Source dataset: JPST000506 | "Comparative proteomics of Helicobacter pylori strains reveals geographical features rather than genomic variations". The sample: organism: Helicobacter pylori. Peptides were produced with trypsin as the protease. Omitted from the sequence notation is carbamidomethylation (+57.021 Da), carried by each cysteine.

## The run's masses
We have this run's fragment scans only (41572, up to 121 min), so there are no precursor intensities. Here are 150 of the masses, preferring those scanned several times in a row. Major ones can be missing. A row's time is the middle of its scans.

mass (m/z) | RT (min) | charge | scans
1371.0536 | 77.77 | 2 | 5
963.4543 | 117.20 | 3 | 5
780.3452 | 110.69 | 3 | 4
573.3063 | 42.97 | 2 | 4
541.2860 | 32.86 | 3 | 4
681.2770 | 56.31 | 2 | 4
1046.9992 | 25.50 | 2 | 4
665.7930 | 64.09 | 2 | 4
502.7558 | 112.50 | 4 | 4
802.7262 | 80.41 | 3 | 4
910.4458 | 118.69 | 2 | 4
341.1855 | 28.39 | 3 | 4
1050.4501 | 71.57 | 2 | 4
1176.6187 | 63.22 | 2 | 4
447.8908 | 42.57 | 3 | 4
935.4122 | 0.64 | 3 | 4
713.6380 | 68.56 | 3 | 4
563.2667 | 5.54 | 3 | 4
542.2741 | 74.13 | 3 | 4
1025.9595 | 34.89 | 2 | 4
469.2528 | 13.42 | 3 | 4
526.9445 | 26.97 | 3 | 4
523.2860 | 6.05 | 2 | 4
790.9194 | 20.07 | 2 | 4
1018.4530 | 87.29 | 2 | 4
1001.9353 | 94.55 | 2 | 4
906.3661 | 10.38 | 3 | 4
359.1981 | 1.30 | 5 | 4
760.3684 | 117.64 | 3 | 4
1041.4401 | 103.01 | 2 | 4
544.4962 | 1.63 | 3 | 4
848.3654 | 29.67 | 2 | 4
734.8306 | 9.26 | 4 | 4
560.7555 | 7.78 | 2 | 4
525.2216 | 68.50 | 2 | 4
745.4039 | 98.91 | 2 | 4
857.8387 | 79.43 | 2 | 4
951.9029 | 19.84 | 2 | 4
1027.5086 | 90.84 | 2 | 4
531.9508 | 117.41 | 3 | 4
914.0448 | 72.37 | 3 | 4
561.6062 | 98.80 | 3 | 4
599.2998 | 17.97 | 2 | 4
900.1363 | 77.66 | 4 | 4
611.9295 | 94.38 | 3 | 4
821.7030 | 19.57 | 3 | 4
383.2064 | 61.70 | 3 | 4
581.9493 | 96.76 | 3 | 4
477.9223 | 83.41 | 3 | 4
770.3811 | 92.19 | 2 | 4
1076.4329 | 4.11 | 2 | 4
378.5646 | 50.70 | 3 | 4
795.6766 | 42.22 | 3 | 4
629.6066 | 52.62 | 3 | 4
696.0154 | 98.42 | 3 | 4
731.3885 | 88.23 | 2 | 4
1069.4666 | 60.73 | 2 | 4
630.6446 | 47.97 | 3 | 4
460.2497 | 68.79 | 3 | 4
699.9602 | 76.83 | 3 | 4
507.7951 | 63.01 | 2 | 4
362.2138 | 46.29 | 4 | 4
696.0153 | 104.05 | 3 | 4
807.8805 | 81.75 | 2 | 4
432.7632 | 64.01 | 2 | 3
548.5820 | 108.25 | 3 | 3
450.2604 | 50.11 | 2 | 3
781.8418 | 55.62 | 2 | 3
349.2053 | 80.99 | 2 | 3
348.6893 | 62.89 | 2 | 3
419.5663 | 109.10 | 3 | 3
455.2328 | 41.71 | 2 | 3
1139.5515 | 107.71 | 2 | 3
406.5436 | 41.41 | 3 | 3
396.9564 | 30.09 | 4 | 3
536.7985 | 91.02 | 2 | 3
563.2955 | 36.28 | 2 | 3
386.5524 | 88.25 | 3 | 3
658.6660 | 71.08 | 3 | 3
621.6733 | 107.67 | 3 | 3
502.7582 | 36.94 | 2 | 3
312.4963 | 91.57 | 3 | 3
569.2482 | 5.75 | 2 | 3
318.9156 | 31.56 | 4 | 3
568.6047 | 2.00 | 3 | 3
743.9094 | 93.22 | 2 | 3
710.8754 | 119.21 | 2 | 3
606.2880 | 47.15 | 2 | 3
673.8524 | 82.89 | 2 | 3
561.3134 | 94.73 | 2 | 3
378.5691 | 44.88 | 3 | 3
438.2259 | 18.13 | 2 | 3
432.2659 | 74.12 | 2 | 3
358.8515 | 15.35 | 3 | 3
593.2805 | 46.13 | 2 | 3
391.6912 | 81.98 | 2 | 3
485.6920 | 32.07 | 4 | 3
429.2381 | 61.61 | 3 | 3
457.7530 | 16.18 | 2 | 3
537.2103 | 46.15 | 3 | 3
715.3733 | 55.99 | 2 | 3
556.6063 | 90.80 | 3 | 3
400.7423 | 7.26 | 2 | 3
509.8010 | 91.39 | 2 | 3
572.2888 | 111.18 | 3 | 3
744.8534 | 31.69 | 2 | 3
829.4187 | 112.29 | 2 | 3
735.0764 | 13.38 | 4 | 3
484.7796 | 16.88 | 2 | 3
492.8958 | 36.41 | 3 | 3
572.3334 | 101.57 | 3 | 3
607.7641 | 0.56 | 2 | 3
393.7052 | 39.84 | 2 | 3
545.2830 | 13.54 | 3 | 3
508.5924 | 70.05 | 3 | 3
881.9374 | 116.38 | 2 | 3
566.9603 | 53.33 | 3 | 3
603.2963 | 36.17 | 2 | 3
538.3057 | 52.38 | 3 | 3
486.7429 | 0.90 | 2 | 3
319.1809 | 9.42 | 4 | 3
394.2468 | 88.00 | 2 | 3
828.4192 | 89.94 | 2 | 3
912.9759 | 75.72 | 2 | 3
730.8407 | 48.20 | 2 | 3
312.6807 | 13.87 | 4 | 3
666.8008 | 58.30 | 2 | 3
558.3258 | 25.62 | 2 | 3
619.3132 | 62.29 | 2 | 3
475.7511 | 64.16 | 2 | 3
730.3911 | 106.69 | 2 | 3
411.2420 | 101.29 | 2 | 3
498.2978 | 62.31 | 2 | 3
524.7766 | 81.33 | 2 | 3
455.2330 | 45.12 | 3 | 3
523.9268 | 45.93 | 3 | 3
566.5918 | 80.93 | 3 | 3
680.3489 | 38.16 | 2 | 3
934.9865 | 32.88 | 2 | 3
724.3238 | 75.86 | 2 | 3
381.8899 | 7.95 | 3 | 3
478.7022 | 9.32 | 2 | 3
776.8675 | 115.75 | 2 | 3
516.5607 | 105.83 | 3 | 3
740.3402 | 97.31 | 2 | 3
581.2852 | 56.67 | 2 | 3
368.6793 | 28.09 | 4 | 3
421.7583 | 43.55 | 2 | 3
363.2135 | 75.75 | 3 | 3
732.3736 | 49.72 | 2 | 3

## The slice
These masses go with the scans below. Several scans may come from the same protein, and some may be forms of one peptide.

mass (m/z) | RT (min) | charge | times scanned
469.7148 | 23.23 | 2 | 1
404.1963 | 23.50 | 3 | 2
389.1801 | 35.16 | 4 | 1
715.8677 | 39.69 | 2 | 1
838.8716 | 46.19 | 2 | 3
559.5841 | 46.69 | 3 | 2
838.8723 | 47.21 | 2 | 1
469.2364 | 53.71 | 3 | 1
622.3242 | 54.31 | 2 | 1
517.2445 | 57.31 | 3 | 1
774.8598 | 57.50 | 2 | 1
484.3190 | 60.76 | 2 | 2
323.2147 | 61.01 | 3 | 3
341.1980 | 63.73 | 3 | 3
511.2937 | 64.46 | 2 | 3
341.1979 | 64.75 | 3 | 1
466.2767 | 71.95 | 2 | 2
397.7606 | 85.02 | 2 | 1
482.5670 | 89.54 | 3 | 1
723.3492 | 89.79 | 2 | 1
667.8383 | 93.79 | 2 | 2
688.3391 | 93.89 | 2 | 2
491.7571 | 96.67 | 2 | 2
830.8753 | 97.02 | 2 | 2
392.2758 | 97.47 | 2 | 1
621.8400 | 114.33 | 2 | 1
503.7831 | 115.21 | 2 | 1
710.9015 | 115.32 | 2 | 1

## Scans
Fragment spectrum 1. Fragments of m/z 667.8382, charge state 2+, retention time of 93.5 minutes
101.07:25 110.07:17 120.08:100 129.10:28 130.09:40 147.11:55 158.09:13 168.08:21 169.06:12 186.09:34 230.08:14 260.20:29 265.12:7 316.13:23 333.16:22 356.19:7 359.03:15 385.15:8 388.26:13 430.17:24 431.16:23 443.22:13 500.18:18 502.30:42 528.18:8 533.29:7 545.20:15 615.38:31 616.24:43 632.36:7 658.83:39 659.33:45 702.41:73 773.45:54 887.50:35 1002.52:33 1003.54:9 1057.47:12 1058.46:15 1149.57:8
Best candidate: QGFDNASLNQIK
Certainty: very high
From: SH3 domain-containing protein (F7218_02150, A0A7K1NZ34)
Peak assignments: [(101.07, "a1"), (120.08, "imm F"), (129.10, "y1-18"), (130.09, "y1-17"), (147.11, "y1"), (158.09, "a2"), (168.08, "b2-18"), (169.06, "b2-17"), (186.09, "b2"), (230.08, "int. DN"), (260.20, "y2"), (316.13, "b3-17"), (333.16, "b3"), (356.19, "int. LNQ"), (388.26, "y3"), (430.17, "b4-18"), (431.16, "b4-17"), (443.22, "int. SLNQ"), (502.30, "y4"), (545.20, "b5-17"), (615.38, "y5"), (616.24, "b6-17"), (658.83, "p-18(2+)"), (659.33, "p-17(2+)"), (702.41, "y6"), (773.45, "y7"), (887.50, "y8"), (1002.52, "y9"), (1057.47, "b10-18"), (1058.46, "b10-17")]

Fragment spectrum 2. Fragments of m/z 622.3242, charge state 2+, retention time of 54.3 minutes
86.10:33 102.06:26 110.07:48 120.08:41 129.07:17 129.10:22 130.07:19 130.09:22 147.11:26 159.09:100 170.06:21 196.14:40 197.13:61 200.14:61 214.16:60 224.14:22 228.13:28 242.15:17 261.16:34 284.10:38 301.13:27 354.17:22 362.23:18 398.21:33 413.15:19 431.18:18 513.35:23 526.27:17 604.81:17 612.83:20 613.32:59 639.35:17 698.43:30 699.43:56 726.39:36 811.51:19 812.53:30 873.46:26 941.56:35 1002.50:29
Best candidate: QIEFSIQHNK
Certainty: very high
From: TatD family hydrolase (HGK51_07735, A0ABD7CEX3)
Peak assignments: [(86.10, "imm L/I"), (102.06, "imm E"), (110.07, "imm H"), (120.08, "imm F"), (129.10, "y1-18"), (130.09, "y1-17"), (147.11, "y1"), (214.16, "a2"), (224.14, "b2-18"), (242.15, "b2"), (261.16, "y2"), (354.17, "b3-17"), (398.21, "y3"), (526.27, "y4"), (613.32, "p-18(2+)"), (639.35, "y5"), (726.39, "y6"), (873.46, "y7"), (1002.50, "y8")]

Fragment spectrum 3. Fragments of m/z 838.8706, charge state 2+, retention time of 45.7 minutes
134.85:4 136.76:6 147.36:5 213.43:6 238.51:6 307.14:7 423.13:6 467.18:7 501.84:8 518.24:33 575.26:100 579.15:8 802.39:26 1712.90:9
Best candidate: GDAQDM(+15.99)QLNIGPNCK
Certainty: high
From: a variant or close relative of Urease accessory protein UreH (ureH, Q09067)
Peak assignments: [(307.14, "y2"), (518.24, "y4"), (575.26, "y5"), (802.39, "y7")]

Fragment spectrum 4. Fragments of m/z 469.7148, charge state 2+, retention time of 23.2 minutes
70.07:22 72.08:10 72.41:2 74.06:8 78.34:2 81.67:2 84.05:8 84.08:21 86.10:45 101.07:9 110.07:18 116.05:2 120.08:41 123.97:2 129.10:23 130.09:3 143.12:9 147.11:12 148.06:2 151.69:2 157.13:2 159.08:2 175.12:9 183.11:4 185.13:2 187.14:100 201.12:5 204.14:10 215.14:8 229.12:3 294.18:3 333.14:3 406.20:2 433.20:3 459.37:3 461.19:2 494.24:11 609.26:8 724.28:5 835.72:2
Best candidate: TIDDGFDR
Certainty: high
From: Campylobacter invasion antigen D C-terminal domain-containing protein (F7218_00140, A0A7K1NY25)
Peak assignments: [(74.06, "a1"), (86.10, "imm L/I"), (120.08, "imm F"), (175.12, "y1"), (187.14, "a2"), (201.12, "int. ID-28"), (215.14, "b2"), (229.12, "int. ID"), (494.24, "y4"), (609.26, "y5"), (724.28, "y6")]

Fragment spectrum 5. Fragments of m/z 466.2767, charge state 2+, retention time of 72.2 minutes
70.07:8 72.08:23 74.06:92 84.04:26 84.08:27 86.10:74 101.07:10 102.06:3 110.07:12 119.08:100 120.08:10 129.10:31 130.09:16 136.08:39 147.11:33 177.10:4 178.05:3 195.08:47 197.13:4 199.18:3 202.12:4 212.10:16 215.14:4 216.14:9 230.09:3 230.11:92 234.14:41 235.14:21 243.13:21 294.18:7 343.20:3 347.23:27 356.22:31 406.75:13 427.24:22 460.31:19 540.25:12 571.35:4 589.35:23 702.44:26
Best candidate: TQIELLSK
Certainty: very high
From: SH3 domain-containing protein (F7218_02150, A0A7K1NZ34)
Peak assignments: [(74.06, "a1"), (84.04, "imm E-18"), (84.08, "imm K-17"), (86.10, "imm L/I"), (101.07, "imm Q"), (102.06, "imm E"), (129.10, "y1-18"), (130.09, "y1-17"), (147.11, "y1"), (202.12, "a2"), (212.10, "b2-18"), (215.14, "int. IE-28"), (216.14, "y2-18"), (230.11, "b2"), (234.14, "y2"), (243.13, "int. IE"), (343.20, "b3"), (347.23, "y3"), (356.22, "int. IEL"), (406.75, "y7-18(2+)"), (460.31, "y4"), (571.35, "y5-18"), (589.35, "y5"), (702.44, "y6")]

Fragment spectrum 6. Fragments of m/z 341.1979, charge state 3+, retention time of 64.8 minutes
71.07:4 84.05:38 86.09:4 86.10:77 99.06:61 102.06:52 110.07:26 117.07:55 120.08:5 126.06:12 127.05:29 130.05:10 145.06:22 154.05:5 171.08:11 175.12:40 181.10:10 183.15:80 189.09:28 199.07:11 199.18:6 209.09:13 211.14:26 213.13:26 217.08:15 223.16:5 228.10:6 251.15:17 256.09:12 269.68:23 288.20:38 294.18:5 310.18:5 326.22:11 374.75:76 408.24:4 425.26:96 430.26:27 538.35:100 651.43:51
Best candidate: GSEPLLHLR
Certainty: very high
From: Urease accessory protein UreH (ureH, Q09067)
Peak assignments: [(84.05, "imm E-18"), (86.10, "imm L/I"), (102.06, "imm E"), (110.07, "imm H"), (117.07, "a2"), (127.05, "b2-18"), (145.06, "b2"), (175.12, "y1"), (183.15, "int. PL-28"), (189.09, "int. SE-28"), (199.07, "int. SE-18"), (211.14, "int. PL"), (213.13, "y3(2+)"), (217.08, "int. SE"), (223.16, "int. LH-28"), (251.15, "int. LH"), (256.09, "b3-18"), (269.68, "y4(2+)"), (288.20, "y2"), (326.22, "y5(2+)"), (374.75, "y6(2+)"), (408.24, "y3-17"), (425.26, "y3"), (430.26, "y7-18(2+)"), (538.35, "y4"), (651.43, "y5")]

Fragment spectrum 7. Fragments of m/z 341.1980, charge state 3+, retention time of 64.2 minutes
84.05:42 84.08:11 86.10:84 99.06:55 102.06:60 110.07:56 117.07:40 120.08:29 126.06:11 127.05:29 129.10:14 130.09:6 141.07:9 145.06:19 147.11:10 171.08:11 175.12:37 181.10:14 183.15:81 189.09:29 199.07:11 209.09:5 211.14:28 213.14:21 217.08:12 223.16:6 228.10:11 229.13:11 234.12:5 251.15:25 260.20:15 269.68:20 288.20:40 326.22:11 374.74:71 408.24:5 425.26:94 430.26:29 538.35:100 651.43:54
Same precursor as scan 6. Shared peaks include that scan's y2, y3, y3(2+), y4, y4(2+), y5, y5(2+) and y6(2+).
Best candidate: GSEPLLHLR
Certainty: very high
From: Urease accessory protein UreH (ureH, Q09067)
Peak assignments: [(84.05, "imm E-18"), (86.10, "imm L/I"), (102.06, "imm E"), (110.07, "imm H"), (117.07, "a2"), (127.05, "b2-18"), (145.06, "b2"), (175.12, "y1"), (183.15, "int. PL-28"), (189.09, "int. SE-28"), (199.07, "int. SE-18"), (211.14, "int. PL"), (213.14, "y3(2+)"), (217.08, "int. SE"), (223.16, "int. LH-28"), (251.15, "int. LH"), (269.68, "y4(2+)"), (288.20, "y2"), (326.22, "y5(2+)"), (374.74, "y6(2+)"), (408.24, "y3-17"), (425.26, "y3"), (430.26, "y7-18(2+)"), (538.35, "y4"), (651.43, "y5")]

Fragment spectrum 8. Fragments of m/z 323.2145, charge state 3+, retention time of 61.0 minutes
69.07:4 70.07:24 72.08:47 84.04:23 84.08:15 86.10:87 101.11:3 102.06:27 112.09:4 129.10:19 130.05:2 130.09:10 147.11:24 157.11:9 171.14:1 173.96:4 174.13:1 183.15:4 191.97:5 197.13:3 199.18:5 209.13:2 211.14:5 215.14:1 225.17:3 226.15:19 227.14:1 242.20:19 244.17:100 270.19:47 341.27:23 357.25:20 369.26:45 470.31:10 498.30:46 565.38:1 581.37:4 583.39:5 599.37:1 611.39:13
Best candidate: RLVEILPK
Certainty: very high
From: TatD family hydrolase (HGK51_07735, A0ABD7CEX3)
Peak assignments: [(70.07, "imm P"), (72.08, "imm V"), (84.04, "imm E-18"), (84.08, "imm K-17"), (86.10, "imm L/I"), (101.11, "imm K"), (102.06, "imm E"), (112.09, "imm R-17"), (129.10, "y1-18"), (130.09, "y1-17"), (147.11, "y1"), (183.15, "int. LP-28"), (211.14, "int. LP"), (226.15, "y2-18"), (227.14, "y2-17"), (242.20, "a2"), (244.17, "y2"), (270.19, "b2"), (341.27, "a3"), (357.25, "y3"), (369.26, "b3"), (470.31, "a4"), (498.30, "b4"), (581.37, "y5-18"), (583.39, "a5"), (599.37, "y5"), (611.39, "b5")]

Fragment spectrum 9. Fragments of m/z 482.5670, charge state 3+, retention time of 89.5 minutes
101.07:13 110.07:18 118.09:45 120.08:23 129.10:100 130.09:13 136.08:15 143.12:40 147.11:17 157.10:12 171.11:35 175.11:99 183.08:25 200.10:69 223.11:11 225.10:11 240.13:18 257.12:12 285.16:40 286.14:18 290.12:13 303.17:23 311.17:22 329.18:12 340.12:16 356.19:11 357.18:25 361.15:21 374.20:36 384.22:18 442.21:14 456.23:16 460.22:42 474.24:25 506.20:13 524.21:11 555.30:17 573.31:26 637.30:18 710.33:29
Best candidate: SHDPSLVDEATFK
Certainty: very high
From: a variant or close relative of Restriction endonuclease (DD751_04050, A0A496H4I5)
Peak assignments: [(110.07, "imm H"), (120.08, "imm F"), (129.10, "y1-18"), (130.09, "y1-17"), (147.11, "y1"), (225.10, "b2"), (340.12, "b3"), (506.20, "b5-18"), (524.21, "b5"), (637.30, "b6"), (710.33, "y6")]

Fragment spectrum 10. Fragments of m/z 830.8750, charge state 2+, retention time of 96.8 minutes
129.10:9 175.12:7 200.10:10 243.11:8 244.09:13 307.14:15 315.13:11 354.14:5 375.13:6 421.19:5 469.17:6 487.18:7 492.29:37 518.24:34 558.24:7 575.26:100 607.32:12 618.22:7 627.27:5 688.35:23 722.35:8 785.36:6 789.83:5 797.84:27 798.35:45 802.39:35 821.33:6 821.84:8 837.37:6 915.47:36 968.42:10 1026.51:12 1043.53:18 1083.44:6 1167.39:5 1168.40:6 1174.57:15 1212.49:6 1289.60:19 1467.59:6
Against scan 3, this peptide measures about 15.99 Da lighter. The peaks in common include scan 3's y2, y4, y5 and y7.
Best candidate: GDAQDMQLNIGPNCK
Certainty: very high
From: a variant or close relative of Urease accessory protein UreH (ureH, Q09067)
Peak assignments: [(129.10, "y1-18"), (200.10, "int. AQ"), (244.09, "b3"), (307.14, "y2"), (315.13, "int. DAQ"), (354.14, "b4-18"), (375.13, "int. QDM"), (421.19, "y3"), (469.17, "b5-18"), (487.18, "b5"), (518.24, "y4"), (558.24, "y5-17"), (575.26, "y5"), (618.22, "b6"), (688.35, "y6"), (785.36, "y7-17"), (802.39, "y7"), (915.47, "y8"), (1026.51, "y9-17"), (1043.53, "y9"), (1174.57, "y10"), (1289.60, "y11")]
Likely also present: KGNM(+15.99)EDMDDDFGLR, 2+, precursor 829.84. Ions: y1 175.12, y4 492.29, y5 607.32, y6 722.35, y7 837.37, y8 968.42, y9 1083.44, b10 1167.39, y10 1212.49

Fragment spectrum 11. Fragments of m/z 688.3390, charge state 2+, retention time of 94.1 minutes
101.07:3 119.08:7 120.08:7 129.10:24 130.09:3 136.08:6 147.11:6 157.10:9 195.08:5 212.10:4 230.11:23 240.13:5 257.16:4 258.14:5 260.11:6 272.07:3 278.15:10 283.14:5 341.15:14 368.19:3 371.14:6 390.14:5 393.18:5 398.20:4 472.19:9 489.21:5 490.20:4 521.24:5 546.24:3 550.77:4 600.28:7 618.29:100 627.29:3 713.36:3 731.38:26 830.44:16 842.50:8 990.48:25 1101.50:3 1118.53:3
Best candidate: GVTQCVIPGADMK
Certainty: very high
From: TatD family hydrolase (HGK51_07735, A0ABD7CEX3)
Peak assignments: [(101.07, "imm Q"), (129.10, "a2"), (130.09, "y1-17"), (147.11, "y1"), (157.10, "b2"), (212.10, "int. TQ-18"), (230.11, "int. TQ"), (240.13, "b3-18"), (258.14, "b3"), (260.11, "int. CV"), (278.15, "y2"), (341.15, "int. PGAD"), (368.19, "b4-18"), (390.14, "int. TQC"), (393.18, "y3"), (472.19, "int. PGADM"), (489.21, "int. VTQC"), (521.24, "y5"), (546.24, "b5"), (550.77, "y10-18(2+)"), (600.28, "y6-18"), (618.29, "y6"), (627.29, "b6-18"), (713.36, "y7-18"), (731.38, "y7"), (830.44, "y8"), (990.48, "y9"), (1101.50, "y10-17"), (1118.53, "y10")]

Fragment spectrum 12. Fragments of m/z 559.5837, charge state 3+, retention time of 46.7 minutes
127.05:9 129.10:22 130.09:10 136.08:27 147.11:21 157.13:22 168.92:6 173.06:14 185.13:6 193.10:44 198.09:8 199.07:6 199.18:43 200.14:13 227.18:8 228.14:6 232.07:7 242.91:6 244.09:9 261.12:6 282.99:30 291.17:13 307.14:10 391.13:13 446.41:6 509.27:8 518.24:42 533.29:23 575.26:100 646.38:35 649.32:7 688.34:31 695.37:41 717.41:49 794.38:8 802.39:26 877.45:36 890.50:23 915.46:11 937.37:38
Same neutral mass as scan 3, in a different charge state. Recurring here: scan 3's y2, y4, y5 and y7.
Best candidate: GDAQDM(+15.99)QLNIGPNCK
Certainty: very high
From: a variant or close relative of Urease accessory protein UreH (ureH, Q09067)
Peak assignments: [(129.10, "y1-18"), (130.09, "y1-17"), (147.11, "y1"), (173.06, "b2"), (244.09, "b3"), (307.14, "y2"), (391.13, "int. QDM(+15.99)"), (518.24, "y4"), (575.26, "y5"), (688.34, "y6"), (802.39, "y7"), (915.46, "y8")]

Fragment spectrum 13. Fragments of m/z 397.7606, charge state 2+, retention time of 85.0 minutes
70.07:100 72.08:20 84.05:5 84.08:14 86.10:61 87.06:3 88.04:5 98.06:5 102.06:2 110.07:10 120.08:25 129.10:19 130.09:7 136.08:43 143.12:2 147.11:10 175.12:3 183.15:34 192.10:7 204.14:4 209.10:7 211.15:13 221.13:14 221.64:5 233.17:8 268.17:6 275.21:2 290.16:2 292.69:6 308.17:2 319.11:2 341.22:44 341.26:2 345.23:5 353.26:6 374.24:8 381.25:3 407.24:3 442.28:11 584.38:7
Best candidate: LPPLGIGK
Certainty: moderate
From: Cytochrome bc complex cytochrome b subunit (RGC53_03880, A0AAW8XF19), if the peptide is right
Peak assignments: [(70.07, "imm P"), (84.08, "imm K-17"), (86.10, "imm L/I"), (129.10, "y1-18"), (130.09, "y1-17"), (147.11, "y1"), (183.15, "a2"), (204.14, "y2"), (211.15, "b2"), (268.17, "int. PLG"), (292.69, "y6(2+)"), (341.22, "y7(2+)"), (374.24, "y4"), (381.25, "int. PLGI"), (584.38, "y6")]

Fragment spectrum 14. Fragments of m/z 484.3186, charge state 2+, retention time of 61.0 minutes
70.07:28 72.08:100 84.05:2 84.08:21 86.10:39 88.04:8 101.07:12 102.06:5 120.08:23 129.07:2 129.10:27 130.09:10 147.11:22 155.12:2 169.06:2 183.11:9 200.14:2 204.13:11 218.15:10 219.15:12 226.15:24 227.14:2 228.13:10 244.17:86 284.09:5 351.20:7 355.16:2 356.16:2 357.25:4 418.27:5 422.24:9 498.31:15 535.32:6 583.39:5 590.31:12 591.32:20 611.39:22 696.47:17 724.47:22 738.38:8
Same neutral mass as scan 8, at another charge and at about the same time. The peaks in common include scan 8's b4, b5, y1, y2 and y3.
Best candidate: RLVEILPK
Certainty: very high
From: TatD family hydrolase (HGK51_07735, A0ABD7CEX3)
Peak assignments: [(70.07, "imm P"), (72.08, "imm V"), (84.05, "imm E-18"), (84.08, "imm K-17"), (86.10, "imm L/I"), (102.06, "imm E"), (129.10, "y1-18"), (130.09, "y1-17"), (147.11, "y1"), (226.15, "y2-18"), (227.14, "y2-17"), (244.17, "y2"), (357.25, "y3"), (498.31, "b4"), (583.39, "a5"), (611.39, "b5"), (696.47, "a6"), (724.47, "b6")]

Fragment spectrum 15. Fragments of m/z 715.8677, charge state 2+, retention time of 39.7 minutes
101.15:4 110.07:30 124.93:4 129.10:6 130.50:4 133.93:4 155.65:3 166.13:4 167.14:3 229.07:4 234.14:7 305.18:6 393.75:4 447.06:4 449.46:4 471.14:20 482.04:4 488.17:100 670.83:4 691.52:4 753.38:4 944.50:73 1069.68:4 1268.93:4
Best candidate: no reliable match

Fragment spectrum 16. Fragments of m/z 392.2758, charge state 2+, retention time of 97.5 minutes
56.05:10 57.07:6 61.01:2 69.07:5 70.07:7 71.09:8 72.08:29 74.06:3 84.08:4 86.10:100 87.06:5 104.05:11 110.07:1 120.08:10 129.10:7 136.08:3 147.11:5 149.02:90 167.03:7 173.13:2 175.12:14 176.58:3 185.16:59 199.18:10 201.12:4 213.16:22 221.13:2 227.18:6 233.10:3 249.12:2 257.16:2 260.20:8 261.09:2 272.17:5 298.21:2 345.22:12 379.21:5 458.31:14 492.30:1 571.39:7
Best candidate: VIILAVR
Certainty: low
Next best: VLILAVR (very low)
From: Restriction endonuclease (DD751_04050, A0A496H4I5)
Peak assignments for the first candidate: [(72.08, "imm V"), (86.10, "imm L/I"), (175.12, "y1"), (185.16, "a2"), (199.18, "int. II-28"), (213.16, "b2"), (227.18, "int. II"), (257.16, "y2-17"), (298.21, "int. ILA"), (345.22, "y3"), (458.31, "y4"), (571.39, "y5")]

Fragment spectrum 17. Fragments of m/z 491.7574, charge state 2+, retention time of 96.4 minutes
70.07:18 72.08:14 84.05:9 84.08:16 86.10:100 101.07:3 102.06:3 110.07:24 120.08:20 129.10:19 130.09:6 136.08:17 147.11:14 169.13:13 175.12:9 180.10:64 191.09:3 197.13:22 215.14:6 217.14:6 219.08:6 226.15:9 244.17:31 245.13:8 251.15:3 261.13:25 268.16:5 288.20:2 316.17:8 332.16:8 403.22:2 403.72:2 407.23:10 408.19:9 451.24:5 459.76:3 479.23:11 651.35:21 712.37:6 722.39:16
Best candidate: LM(+15.99)APFYPK
Certainty: very high
From: Urease accessory protein UreH (ureH, Q09067)
Peak assignments: [(70.07, "imm P"), (84.08, "imm K-17"), (86.10, "imm L/I"), (120.08, "imm F"), (129.10, "y1-18"), (130.09, "y1-17"), (136.08, "imm Y"), (147.11, "y1"), (191.09, "int. M(+15.99)A-28"), (197.13, "b2-64"), (217.14, "int. PF-28"), (219.08, "int. M(+15.99)A"), (226.15, "y2-18"), (244.17, "y2"), (245.13, "int. PF"), (261.13, "b2"), (268.16, "b3-64"), (316.17, "int. APF"), (332.16, "b3"), (407.23, "y3"), (408.19, "int. PFY"), (459.76, "p-64(2+)"), (651.35, "y5"), (722.39, "y6")]

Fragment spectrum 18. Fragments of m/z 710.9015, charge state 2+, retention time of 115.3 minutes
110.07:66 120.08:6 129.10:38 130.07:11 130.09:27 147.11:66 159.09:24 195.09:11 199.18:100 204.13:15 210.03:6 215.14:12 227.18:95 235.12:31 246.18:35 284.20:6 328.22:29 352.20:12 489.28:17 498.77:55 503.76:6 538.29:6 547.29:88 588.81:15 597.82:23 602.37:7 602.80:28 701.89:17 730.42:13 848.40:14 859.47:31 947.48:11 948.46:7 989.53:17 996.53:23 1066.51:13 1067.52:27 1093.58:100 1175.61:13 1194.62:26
Best candidate: ILTPHEQIGWVK
Certainty: very high
From: SH3 domain-containing protein (F7218_02150, A0A7K1NZ34)
Peak assignments: [(110.07, "imm H"), (129.10, "y1-18"), (130.09, "y1-17"), (147.11, "y1"), (159.09, "imm W"), (199.18, "a2"), (215.14, "int. LT"), (227.18, "b2"), (235.12, "int. PH"), (246.18, "y2"), (328.22, "b3"), (489.28, "y4"), (498.77, "y8(2+)"), (538.29, "y9-18(2+)"), (547.29, "y9(2+)"), (588.81, "y10-18(2+)"), (597.82, "y10(2+)"), (602.37, "y5"), (701.89, "p-18(2+)"), (730.42, "y6"), (859.47, "y7"), (996.53, "y8"), (1093.58, "y9"), (1194.62, "y10")]

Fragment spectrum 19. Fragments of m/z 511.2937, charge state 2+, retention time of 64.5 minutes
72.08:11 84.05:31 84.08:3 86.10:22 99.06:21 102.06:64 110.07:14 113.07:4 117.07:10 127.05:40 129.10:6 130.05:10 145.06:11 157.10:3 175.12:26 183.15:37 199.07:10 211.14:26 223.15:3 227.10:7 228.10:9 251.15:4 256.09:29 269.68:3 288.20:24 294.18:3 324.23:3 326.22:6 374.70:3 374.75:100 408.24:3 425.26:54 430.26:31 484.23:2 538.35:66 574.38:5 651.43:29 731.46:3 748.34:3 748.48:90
The same neutral mass as scan 7, in a different charge state and at about the same time. Recurring here: scan 7's y1, y2, y3, y4, y4(2+), y5, y5(2+) and y6(2+).
Best candidate: GSEPLLHLR
Certainty: very high
From: Urease accessory protein UreH (ureH, Q09067)
Peak assignments: [(84.05, "imm E-18"), (86.10, "imm L/I"), (102.06, "imm E"), (110.07, "imm H"), (117.07, "a2"), (127.05, "b2-18"), (145.06, "b2"), (175.12, "y1"), (183.15, "int. PL-28"), (211.14, "int. PL"), (223.15, "int. LH-28"), (227.10, "int. EP"), (251.15, "int. LH"), (256.09, "b3-18"), (269.68, "y4(2+)"), (288.20, "y2"), (324.23, "int. PLL"), (326.22, "y5(2+)"), (374.75, "y6(2+)"), (408.24, "y3-17"), (425.26, "y3"), (430.26, "y7-18(2+)"), (538.35, "y4"), (651.43, "y5"), (731.46, "y6-17"), (748.48, "y6")]

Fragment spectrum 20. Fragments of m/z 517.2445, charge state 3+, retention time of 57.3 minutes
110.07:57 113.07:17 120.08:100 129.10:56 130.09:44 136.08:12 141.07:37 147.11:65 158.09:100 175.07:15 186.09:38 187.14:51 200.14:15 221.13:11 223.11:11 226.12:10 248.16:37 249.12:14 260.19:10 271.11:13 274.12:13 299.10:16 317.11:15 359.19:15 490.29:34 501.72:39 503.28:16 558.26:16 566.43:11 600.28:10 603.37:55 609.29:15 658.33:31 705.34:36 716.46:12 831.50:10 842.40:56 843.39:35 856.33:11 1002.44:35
Best candidate: NAFTLCHSDENIK selected as M+1
Certainty: very high
From: Restriction endonuclease (DD751_04050, A0A496H4I5)
Peak assignments: [(110.07, "imm H"), (120.08, "imm F"), (129.10, "y1-18"), (130.09, "y1-17"), (147.11, "y1"), (158.09, "a2"), (186.09, "b2"), (221.13, "int. FT-28"), (249.12, "int. FT"), (260.19, "y2"), (274.12, "int. LC"), (501.72, "y8(2+)"), (503.28, "y4"), (558.26, "y9(2+)"), (600.28, "y10-17(2+)"), (705.34, "y6"), (842.40, "y7"), (1002.44, "y8")]

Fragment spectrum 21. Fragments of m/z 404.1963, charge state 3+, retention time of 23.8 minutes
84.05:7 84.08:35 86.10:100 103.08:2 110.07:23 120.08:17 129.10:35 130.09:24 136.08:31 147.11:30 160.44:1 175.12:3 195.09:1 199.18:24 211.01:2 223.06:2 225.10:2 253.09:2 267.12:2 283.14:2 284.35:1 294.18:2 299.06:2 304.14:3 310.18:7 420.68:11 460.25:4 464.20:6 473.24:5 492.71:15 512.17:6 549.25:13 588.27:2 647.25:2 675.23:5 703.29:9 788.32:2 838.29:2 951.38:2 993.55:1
Best candidate: ILGSHDDYYK
Certainty: very high
From: SH3 domain-containing protein (F7218_02150, A0A7K1NZ34)
Peak assignments: [(84.08, "imm K-17"), (86.10, "imm L/I"), (110.07, "imm H"), (129.10, "y1-18"), (130.09, "y1-17"), (136.08, "imm Y"), (147.11, "y1"), (199.18, "a2"), (225.10, "int. SH"), (253.09, "int. HD"), (310.18, "y2"), (420.68, "y6(2+)"), (464.20, "y7(2+)"), (473.24, "y3"), (492.71, "y8(2+)"), (549.25, "y9(2+)"), (588.27, "y4"), (703.29, "y5")]

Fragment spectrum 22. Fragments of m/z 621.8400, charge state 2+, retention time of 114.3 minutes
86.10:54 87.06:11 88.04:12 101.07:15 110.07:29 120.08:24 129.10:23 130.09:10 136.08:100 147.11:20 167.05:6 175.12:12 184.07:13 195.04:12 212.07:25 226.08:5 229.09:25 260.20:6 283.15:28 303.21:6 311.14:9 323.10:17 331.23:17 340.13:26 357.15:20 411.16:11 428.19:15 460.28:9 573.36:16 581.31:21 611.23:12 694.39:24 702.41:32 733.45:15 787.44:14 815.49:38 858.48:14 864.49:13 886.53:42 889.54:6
Best candidate: NNQAIELEALK
Certainty: very high
From: Exodeoxyribonuclease 7 large subunit (xseA, A0ABD7CBM3)
Peak assignments: [(86.10, "imm L/I"), (87.06, "a1"), (101.07, "imm Q"), (129.10, "y1-18"), (130.09, "y1-17"), (147.11, "y1"), (212.07, "b2-17"), (229.09, "b2"), (260.20, "y2"), (331.23, "y3"), (340.13, "b3-17"), (357.15, "b3"), (411.16, "b4-17"), (428.19, "b4"), (460.28, "y4"), (573.36, "y5"), (702.41, "y6"), (815.49, "y7"), (886.53, "y8")]

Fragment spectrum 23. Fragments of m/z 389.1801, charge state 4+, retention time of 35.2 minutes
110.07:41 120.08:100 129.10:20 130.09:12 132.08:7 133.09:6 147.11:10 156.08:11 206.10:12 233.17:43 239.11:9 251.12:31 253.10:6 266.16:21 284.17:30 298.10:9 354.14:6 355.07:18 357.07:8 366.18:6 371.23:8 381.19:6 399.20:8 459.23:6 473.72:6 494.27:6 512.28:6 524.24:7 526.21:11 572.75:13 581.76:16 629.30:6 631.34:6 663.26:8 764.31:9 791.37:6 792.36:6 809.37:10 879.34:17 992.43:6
Best candidate: MFIDTHCHLDHK
Certainty: very high
From: TatD family hydrolase (HGK51_07735, A0ABD7CEX3)
Peak assignments: [(110.07, "imm H"), (120.08, "imm F"), (129.10, "y1-18"), (130.09, "y1-17"), (147.11, "y1"), (239.11, "int. TH"), (251.12, "a2"), (266.16, "y2-18"), (284.17, "y2"), (298.10, "int. HC"), (354.14, "int. DTH"), (366.18, "int. HLD"), (381.19, "y3-18"), (399.20, "y3"), (473.72, "y7(2+)"), (494.27, "y4-18"), (512.28, "y4"), (524.24, "y8(2+)"), (526.21, "int. CHLD"), (572.75, "y9-18(2+)"), (581.76, "y9(2+)"), (629.30, "y10-18(2+)"), (631.34, "y5-18"), (791.37, "y6-18"), (792.36, "y6-17"), (809.37, "y6")]

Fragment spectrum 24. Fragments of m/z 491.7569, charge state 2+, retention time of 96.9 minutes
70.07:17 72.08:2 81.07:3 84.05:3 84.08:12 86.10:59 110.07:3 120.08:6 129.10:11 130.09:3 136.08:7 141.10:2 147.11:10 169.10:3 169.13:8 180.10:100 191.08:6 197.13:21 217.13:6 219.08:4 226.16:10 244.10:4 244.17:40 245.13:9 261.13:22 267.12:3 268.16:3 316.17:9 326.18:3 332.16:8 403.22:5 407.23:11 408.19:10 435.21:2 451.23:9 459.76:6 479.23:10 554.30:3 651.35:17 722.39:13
Same precursor as scan 17. Recurring here: that scan's b2, b3, y1, y2, y3, y5 and y6.
Best candidate: LM(+15.99)APFYPK
Certainty: very high
From: Urease accessory protein UreH (ureH, Q09067)
Peak assignments: [(70.07, "imm P"), (84.08, "imm K-17"), (86.10, "imm L/I"), (120.08, "imm F"), (129.10, "y1-18"), (130.09, "y1-17"), (136.08, "imm Y"), (141.10, "int. AP-28"), (147.11, "y1"), (169.10, "int. AP"), (191.08, "int. M(+15.99)A-28"), (197.13, "b2-64"), (217.13, "int. PF-28"), (219.08, "int. M(+15.99)A"), (226.16, "y2-18"), (244.17, "y2"), (245.13, "int. PF"), (261.13, "b2"), (268.16, "b3-64"), (316.17, "int. APF"), (326.18, "y5(2+)"), (332.16, "b3"), (403.22, "y7-64(2+)"), (407.23, "y3"), (408.19, "int. PFY"), (435.21, "y7(2+)"), (459.76, "p-64(2+)"), (479.23, "int. APFY"), (554.30, "y4"), (651.35, "y5"), (722.39, "y6")]

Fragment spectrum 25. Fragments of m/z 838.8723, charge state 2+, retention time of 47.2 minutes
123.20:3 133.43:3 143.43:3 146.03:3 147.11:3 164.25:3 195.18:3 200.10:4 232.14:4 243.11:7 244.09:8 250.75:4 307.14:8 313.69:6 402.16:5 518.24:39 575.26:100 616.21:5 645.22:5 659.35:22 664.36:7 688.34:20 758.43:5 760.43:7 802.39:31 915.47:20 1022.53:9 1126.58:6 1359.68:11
The same neutral mass as scan 12, at another charge. Shared peaks include scan 12's b3, y1, y2, y4, y5, y6, y7 and y8.
Best candidate: GDAQDM(+15.99)QLNIGPNCK
Certainty: very high
From: a variant or close relative of Urease accessory protein UreH (ureH, Q09067)
Peak assignments: [(147.11, "y1"), (200.10, "int. AQ"), (244.09, "b3"), (307.14, "y2"), (518.24, "y4"), (575.26, "y5"), (616.21, "b6-18"), (688.34, "y6"), (802.39, "y7"), (915.47, "y8")]

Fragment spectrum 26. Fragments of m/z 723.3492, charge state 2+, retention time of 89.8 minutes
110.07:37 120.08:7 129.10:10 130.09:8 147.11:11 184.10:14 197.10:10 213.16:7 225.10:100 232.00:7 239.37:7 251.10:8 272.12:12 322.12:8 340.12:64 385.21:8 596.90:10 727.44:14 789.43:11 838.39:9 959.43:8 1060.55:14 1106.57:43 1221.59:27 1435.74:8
The same neutral mass as scan 9, in a different charge state and at about the same time. Shared peaks include that scan's b2, b3 and y1.
Best candidate: SHDPSLVDEATFK
Certainty: high
From: a variant or close relative of Restriction endonuclease (DD751_04050, A0A496H4I5)
Peak assignments: [(110.07, "imm H"), (120.08, "imm F"), (129.10, "y1-18"), (130.09, "y1-17"), (147.11, "y1"), (197.10, "a2"), (225.10, "b2"), (322.12, "b3-18"), (340.12, "b3"), (1106.57, "y10"), (1221.59, "y11")]

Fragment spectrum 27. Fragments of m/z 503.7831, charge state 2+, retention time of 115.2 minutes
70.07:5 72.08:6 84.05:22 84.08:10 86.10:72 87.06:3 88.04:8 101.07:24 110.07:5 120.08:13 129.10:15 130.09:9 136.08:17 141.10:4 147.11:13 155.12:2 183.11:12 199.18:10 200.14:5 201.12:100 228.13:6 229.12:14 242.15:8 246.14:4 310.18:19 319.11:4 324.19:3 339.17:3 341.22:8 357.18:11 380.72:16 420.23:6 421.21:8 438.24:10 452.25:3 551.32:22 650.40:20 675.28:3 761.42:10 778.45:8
Best candidate: DLQVLQYK
Certainty: very high
From: SH3 domain-containing protein (F7218_02150, A0A7K1NZ34)
Peak assignments: [(72.08, "imm V"), (84.05, "imm Q-17"), (84.08, "imm K-17"), (86.10, "imm L/I"), (88.04, "a1"), (101.07, "imm Q"), (129.10, "y1-18"), (130.09, "y1-17"), (136.08, "imm Y"), (147.11, "y1"), (200.14, "int. QV-28"), (201.12, "a2"), (228.13, "int. QV"), (229.12, "b2"), (242.15, "int. LQ"), (310.18, "y2"), (339.17, "b3-18"), (341.22, "int. LQV"), (357.18, "b3"), (420.23, "y3-18"), (421.21, "y3-17"), (438.24, "y3"), (551.32, "y4"), (761.42, "y6-17"), (778.45, "y6")]

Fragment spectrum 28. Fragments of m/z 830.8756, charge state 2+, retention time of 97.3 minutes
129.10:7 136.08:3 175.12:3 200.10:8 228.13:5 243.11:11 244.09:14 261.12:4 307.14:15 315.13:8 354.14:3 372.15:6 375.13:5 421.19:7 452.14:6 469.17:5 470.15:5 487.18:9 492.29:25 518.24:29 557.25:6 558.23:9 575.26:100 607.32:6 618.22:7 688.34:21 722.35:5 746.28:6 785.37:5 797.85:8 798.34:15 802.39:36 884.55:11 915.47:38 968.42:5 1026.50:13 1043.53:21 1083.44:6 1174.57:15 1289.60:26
The same precursor as scan 10. Shared peaks include scan 10's y4, y5, y6, y7, y8, y9, y10 and y11.
Best candidate: GDAQDMQLNIGPNCK
Certainty: very high
From: a variant or close relative of Urease accessory protein UreH (ureH, Q09067)
Peak assignments: [(129.10, "y1-18"), (200.10, "int. AQ"), (228.13, "int. LN"), (244.09, "b3"), (307.14, "y2"), (315.13, "int. DAQ"), (354.14, "b4-18"), (372.15, "b4"), (375.13, "int. QDM"), (421.19, "y3"), (469.17, "b5-18"), (470.15, "b5-17"), (487.18, "b5"), (518.24, "y4"), (558.23, "y5-17"), (575.26, "y5"), (618.22, "b6"), (688.34, "y6"), (746.28, "b7"), (785.37, "y7-17"), (802.39, "y7"), (915.47, "y8"), (1026.50, "y9-17"), (1043.53, "y9"), (1174.57, "y10"), (1289.60, "y11")]
Likely also present: KGNM(+15.99)EDMDDDFGLR, 2+, precursor 829.84. Ions: y1 175.12, y4 492.29, y5 607.32, y6 722.35, y8 968.42, y9 1083.44

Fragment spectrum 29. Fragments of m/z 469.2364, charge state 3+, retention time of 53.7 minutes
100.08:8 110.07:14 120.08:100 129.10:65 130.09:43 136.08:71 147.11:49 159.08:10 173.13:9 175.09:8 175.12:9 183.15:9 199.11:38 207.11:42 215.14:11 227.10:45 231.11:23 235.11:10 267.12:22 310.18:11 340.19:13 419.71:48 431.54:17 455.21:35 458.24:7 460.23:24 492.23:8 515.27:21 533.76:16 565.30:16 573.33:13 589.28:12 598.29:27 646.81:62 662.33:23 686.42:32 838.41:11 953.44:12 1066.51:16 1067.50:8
Best candidate: LPELDERENYK
Certainty: very high
From: TatD family hydrolase (HGK51_07735, A0ABD7CEX3)
Peak assignments: [(129.10, "y1-18"), (130.09, "y1-17"), (136.08, "imm Y"), (147.11, "y1"), (183.15, "a2"), (310.18, "y2"), (340.19, "b3"), (419.71, "y6(2+)"), (431.54, "y10(3+)"), (455.21, "int. PELD"), (533.76, "y8(2+)"), (589.28, "y9-18(2+)"), (598.29, "y9(2+)"), (646.81, "y10(2+)"), (838.41, "y6"), (953.44, "y7"), (1066.51, "y8")]

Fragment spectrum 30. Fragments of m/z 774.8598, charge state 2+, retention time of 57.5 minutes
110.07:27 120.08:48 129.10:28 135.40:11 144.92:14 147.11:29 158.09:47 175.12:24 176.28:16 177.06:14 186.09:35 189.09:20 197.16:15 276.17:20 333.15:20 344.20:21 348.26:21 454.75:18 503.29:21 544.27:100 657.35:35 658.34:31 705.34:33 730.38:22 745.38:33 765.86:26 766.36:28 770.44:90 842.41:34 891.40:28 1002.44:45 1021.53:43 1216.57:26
Best candidate: NAFTLCHSDENIK
Certainty: very high
From: Restriction endonuclease (DD751_04050, A0A496H4I5)
Peak assignments: [(110.07, "imm H"), (120.08, "imm F"), (129.10, "y1-18"), (147.11, "y1"), (158.09, "a2"), (186.09, "b2"), (333.15, "b3"), (503.29, "y4"), (705.34, "y6"), (765.86, "p-18(2+)"), (766.36, "p-17(2+)"), (842.41, "y7"), (1002.44, "y8"), (1216.57, "y10")]

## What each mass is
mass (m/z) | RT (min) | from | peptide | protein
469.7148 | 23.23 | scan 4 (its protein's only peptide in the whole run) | TIDDGFDR | Campylobacter invasion antigen D C-terminal domain-containing protein (A0A7K1NY25) (rests on one peptide)
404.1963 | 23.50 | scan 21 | ILGSHDDYYK | SH3 domain-containing protein (A0A7K1NZ34)
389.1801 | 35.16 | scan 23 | MFIDTHCHLDHK | TatD family hydrolase (A0ABD7CEX3)
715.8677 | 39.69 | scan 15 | unlabelled | -
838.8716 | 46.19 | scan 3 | GDAQDM(+15.99)QLNIGPNCK | a variant or close relative of ureH
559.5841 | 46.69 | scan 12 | GDAQDM(+15.99)QLNIGPNCK | a variant or close relative of ureH
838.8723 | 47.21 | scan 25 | GDAQDM(+15.99)QLNIGPNCK | a variant or close relative of ureH
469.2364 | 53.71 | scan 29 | LPELDERENYK | TatD family hydrolase (A0ABD7CEX3)
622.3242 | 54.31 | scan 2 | QIEFSIQHNK | TatD family hydrolase (A0ABD7CEX3)
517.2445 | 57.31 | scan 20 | NAFTLCHSDENIK selected as M+1 | Restriction endonuclease (A0A496H4I5)
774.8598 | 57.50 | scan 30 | NAFTLCHSDENIK | Restriction endonuclease (A0A496H4I5)
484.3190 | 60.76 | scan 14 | RLVEILPK | TatD family hydrolase (A0ABD7CEX3)
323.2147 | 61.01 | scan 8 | RLVEILPK | TatD family hydrolase (A0ABD7CEX3)
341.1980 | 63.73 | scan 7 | GSEPLLHLR | ureH
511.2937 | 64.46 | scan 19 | GSEPLLHLR | ureH
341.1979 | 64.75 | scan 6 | GSEPLLHLR | ureH
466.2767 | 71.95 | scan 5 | TQIELLSK | SH3 domain-containing protein (A0A7K1NZ34)
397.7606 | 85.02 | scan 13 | LPPLGIGK (uncertain) | Cytochrome bc complex cytochrome b subunit (A0AAW8XF19), if the peptide is right
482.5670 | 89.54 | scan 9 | SHDPSLVDEATFK | a variant or close relative of Restriction endonuclease (A0A496H4I5)
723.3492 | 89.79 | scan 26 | SHDPSLVDEATFK | a variant or close relative of Restriction endonuclease (A0A496H4I5)
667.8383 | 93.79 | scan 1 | QGFDNASLNQIK | SH3 domain-containing protein (A0A7K1NZ34)
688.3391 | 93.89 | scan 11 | GVTQCVIPGADMK | TatD family hydrolase (A0ABD7CEX3)
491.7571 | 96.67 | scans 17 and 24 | LM(+15.99)APFYPK | ureH
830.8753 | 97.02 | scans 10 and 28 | GDAQDMQLNIGPNCK | a variant or close relative of ureH
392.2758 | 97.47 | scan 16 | VIILAVR (I or L uncertain) | Restriction endonuclease (A0A496H4I5)
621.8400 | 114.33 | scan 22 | NNQAIELEALK | xseA
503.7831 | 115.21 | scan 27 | DLQVLQYK | SH3 domain-containing protein (A0A7K1NZ34)
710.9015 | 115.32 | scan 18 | ILTPHEQIGWVK | SH3 domain-containing protein (A0A7K1NZ34)

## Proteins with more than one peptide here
- Scans 1, 5, 18, 21 and 27: 5 peptides of SH3 domain-containing protein (F7218_02150, A0A7K1NZ34). These scans cover residues 100-107, 177-184, 217-228 and 365-386 of its 391 residues.
- Scans 2, 8, 11, 14, 23 and 29: 5 peptides of TatD family hydrolase (HGK51_07735, A0ABD7CEX3). These scans cover residues 1-12, 29-41, 97-107, 117-126 and 184-191 of its 254 residues.
- Scans 3, 6, 7, 10, 12, 17, 19, 24, 25 and 28: 3 peptides of Urease accessory protein UreH (ureH, Q09067) or of its close relatives.
- Scans 9, 16, 20, 26 and 30: 3 peptides of Restriction endonuclease (DD751_04050, A0A496H4I5) or of its close relatives.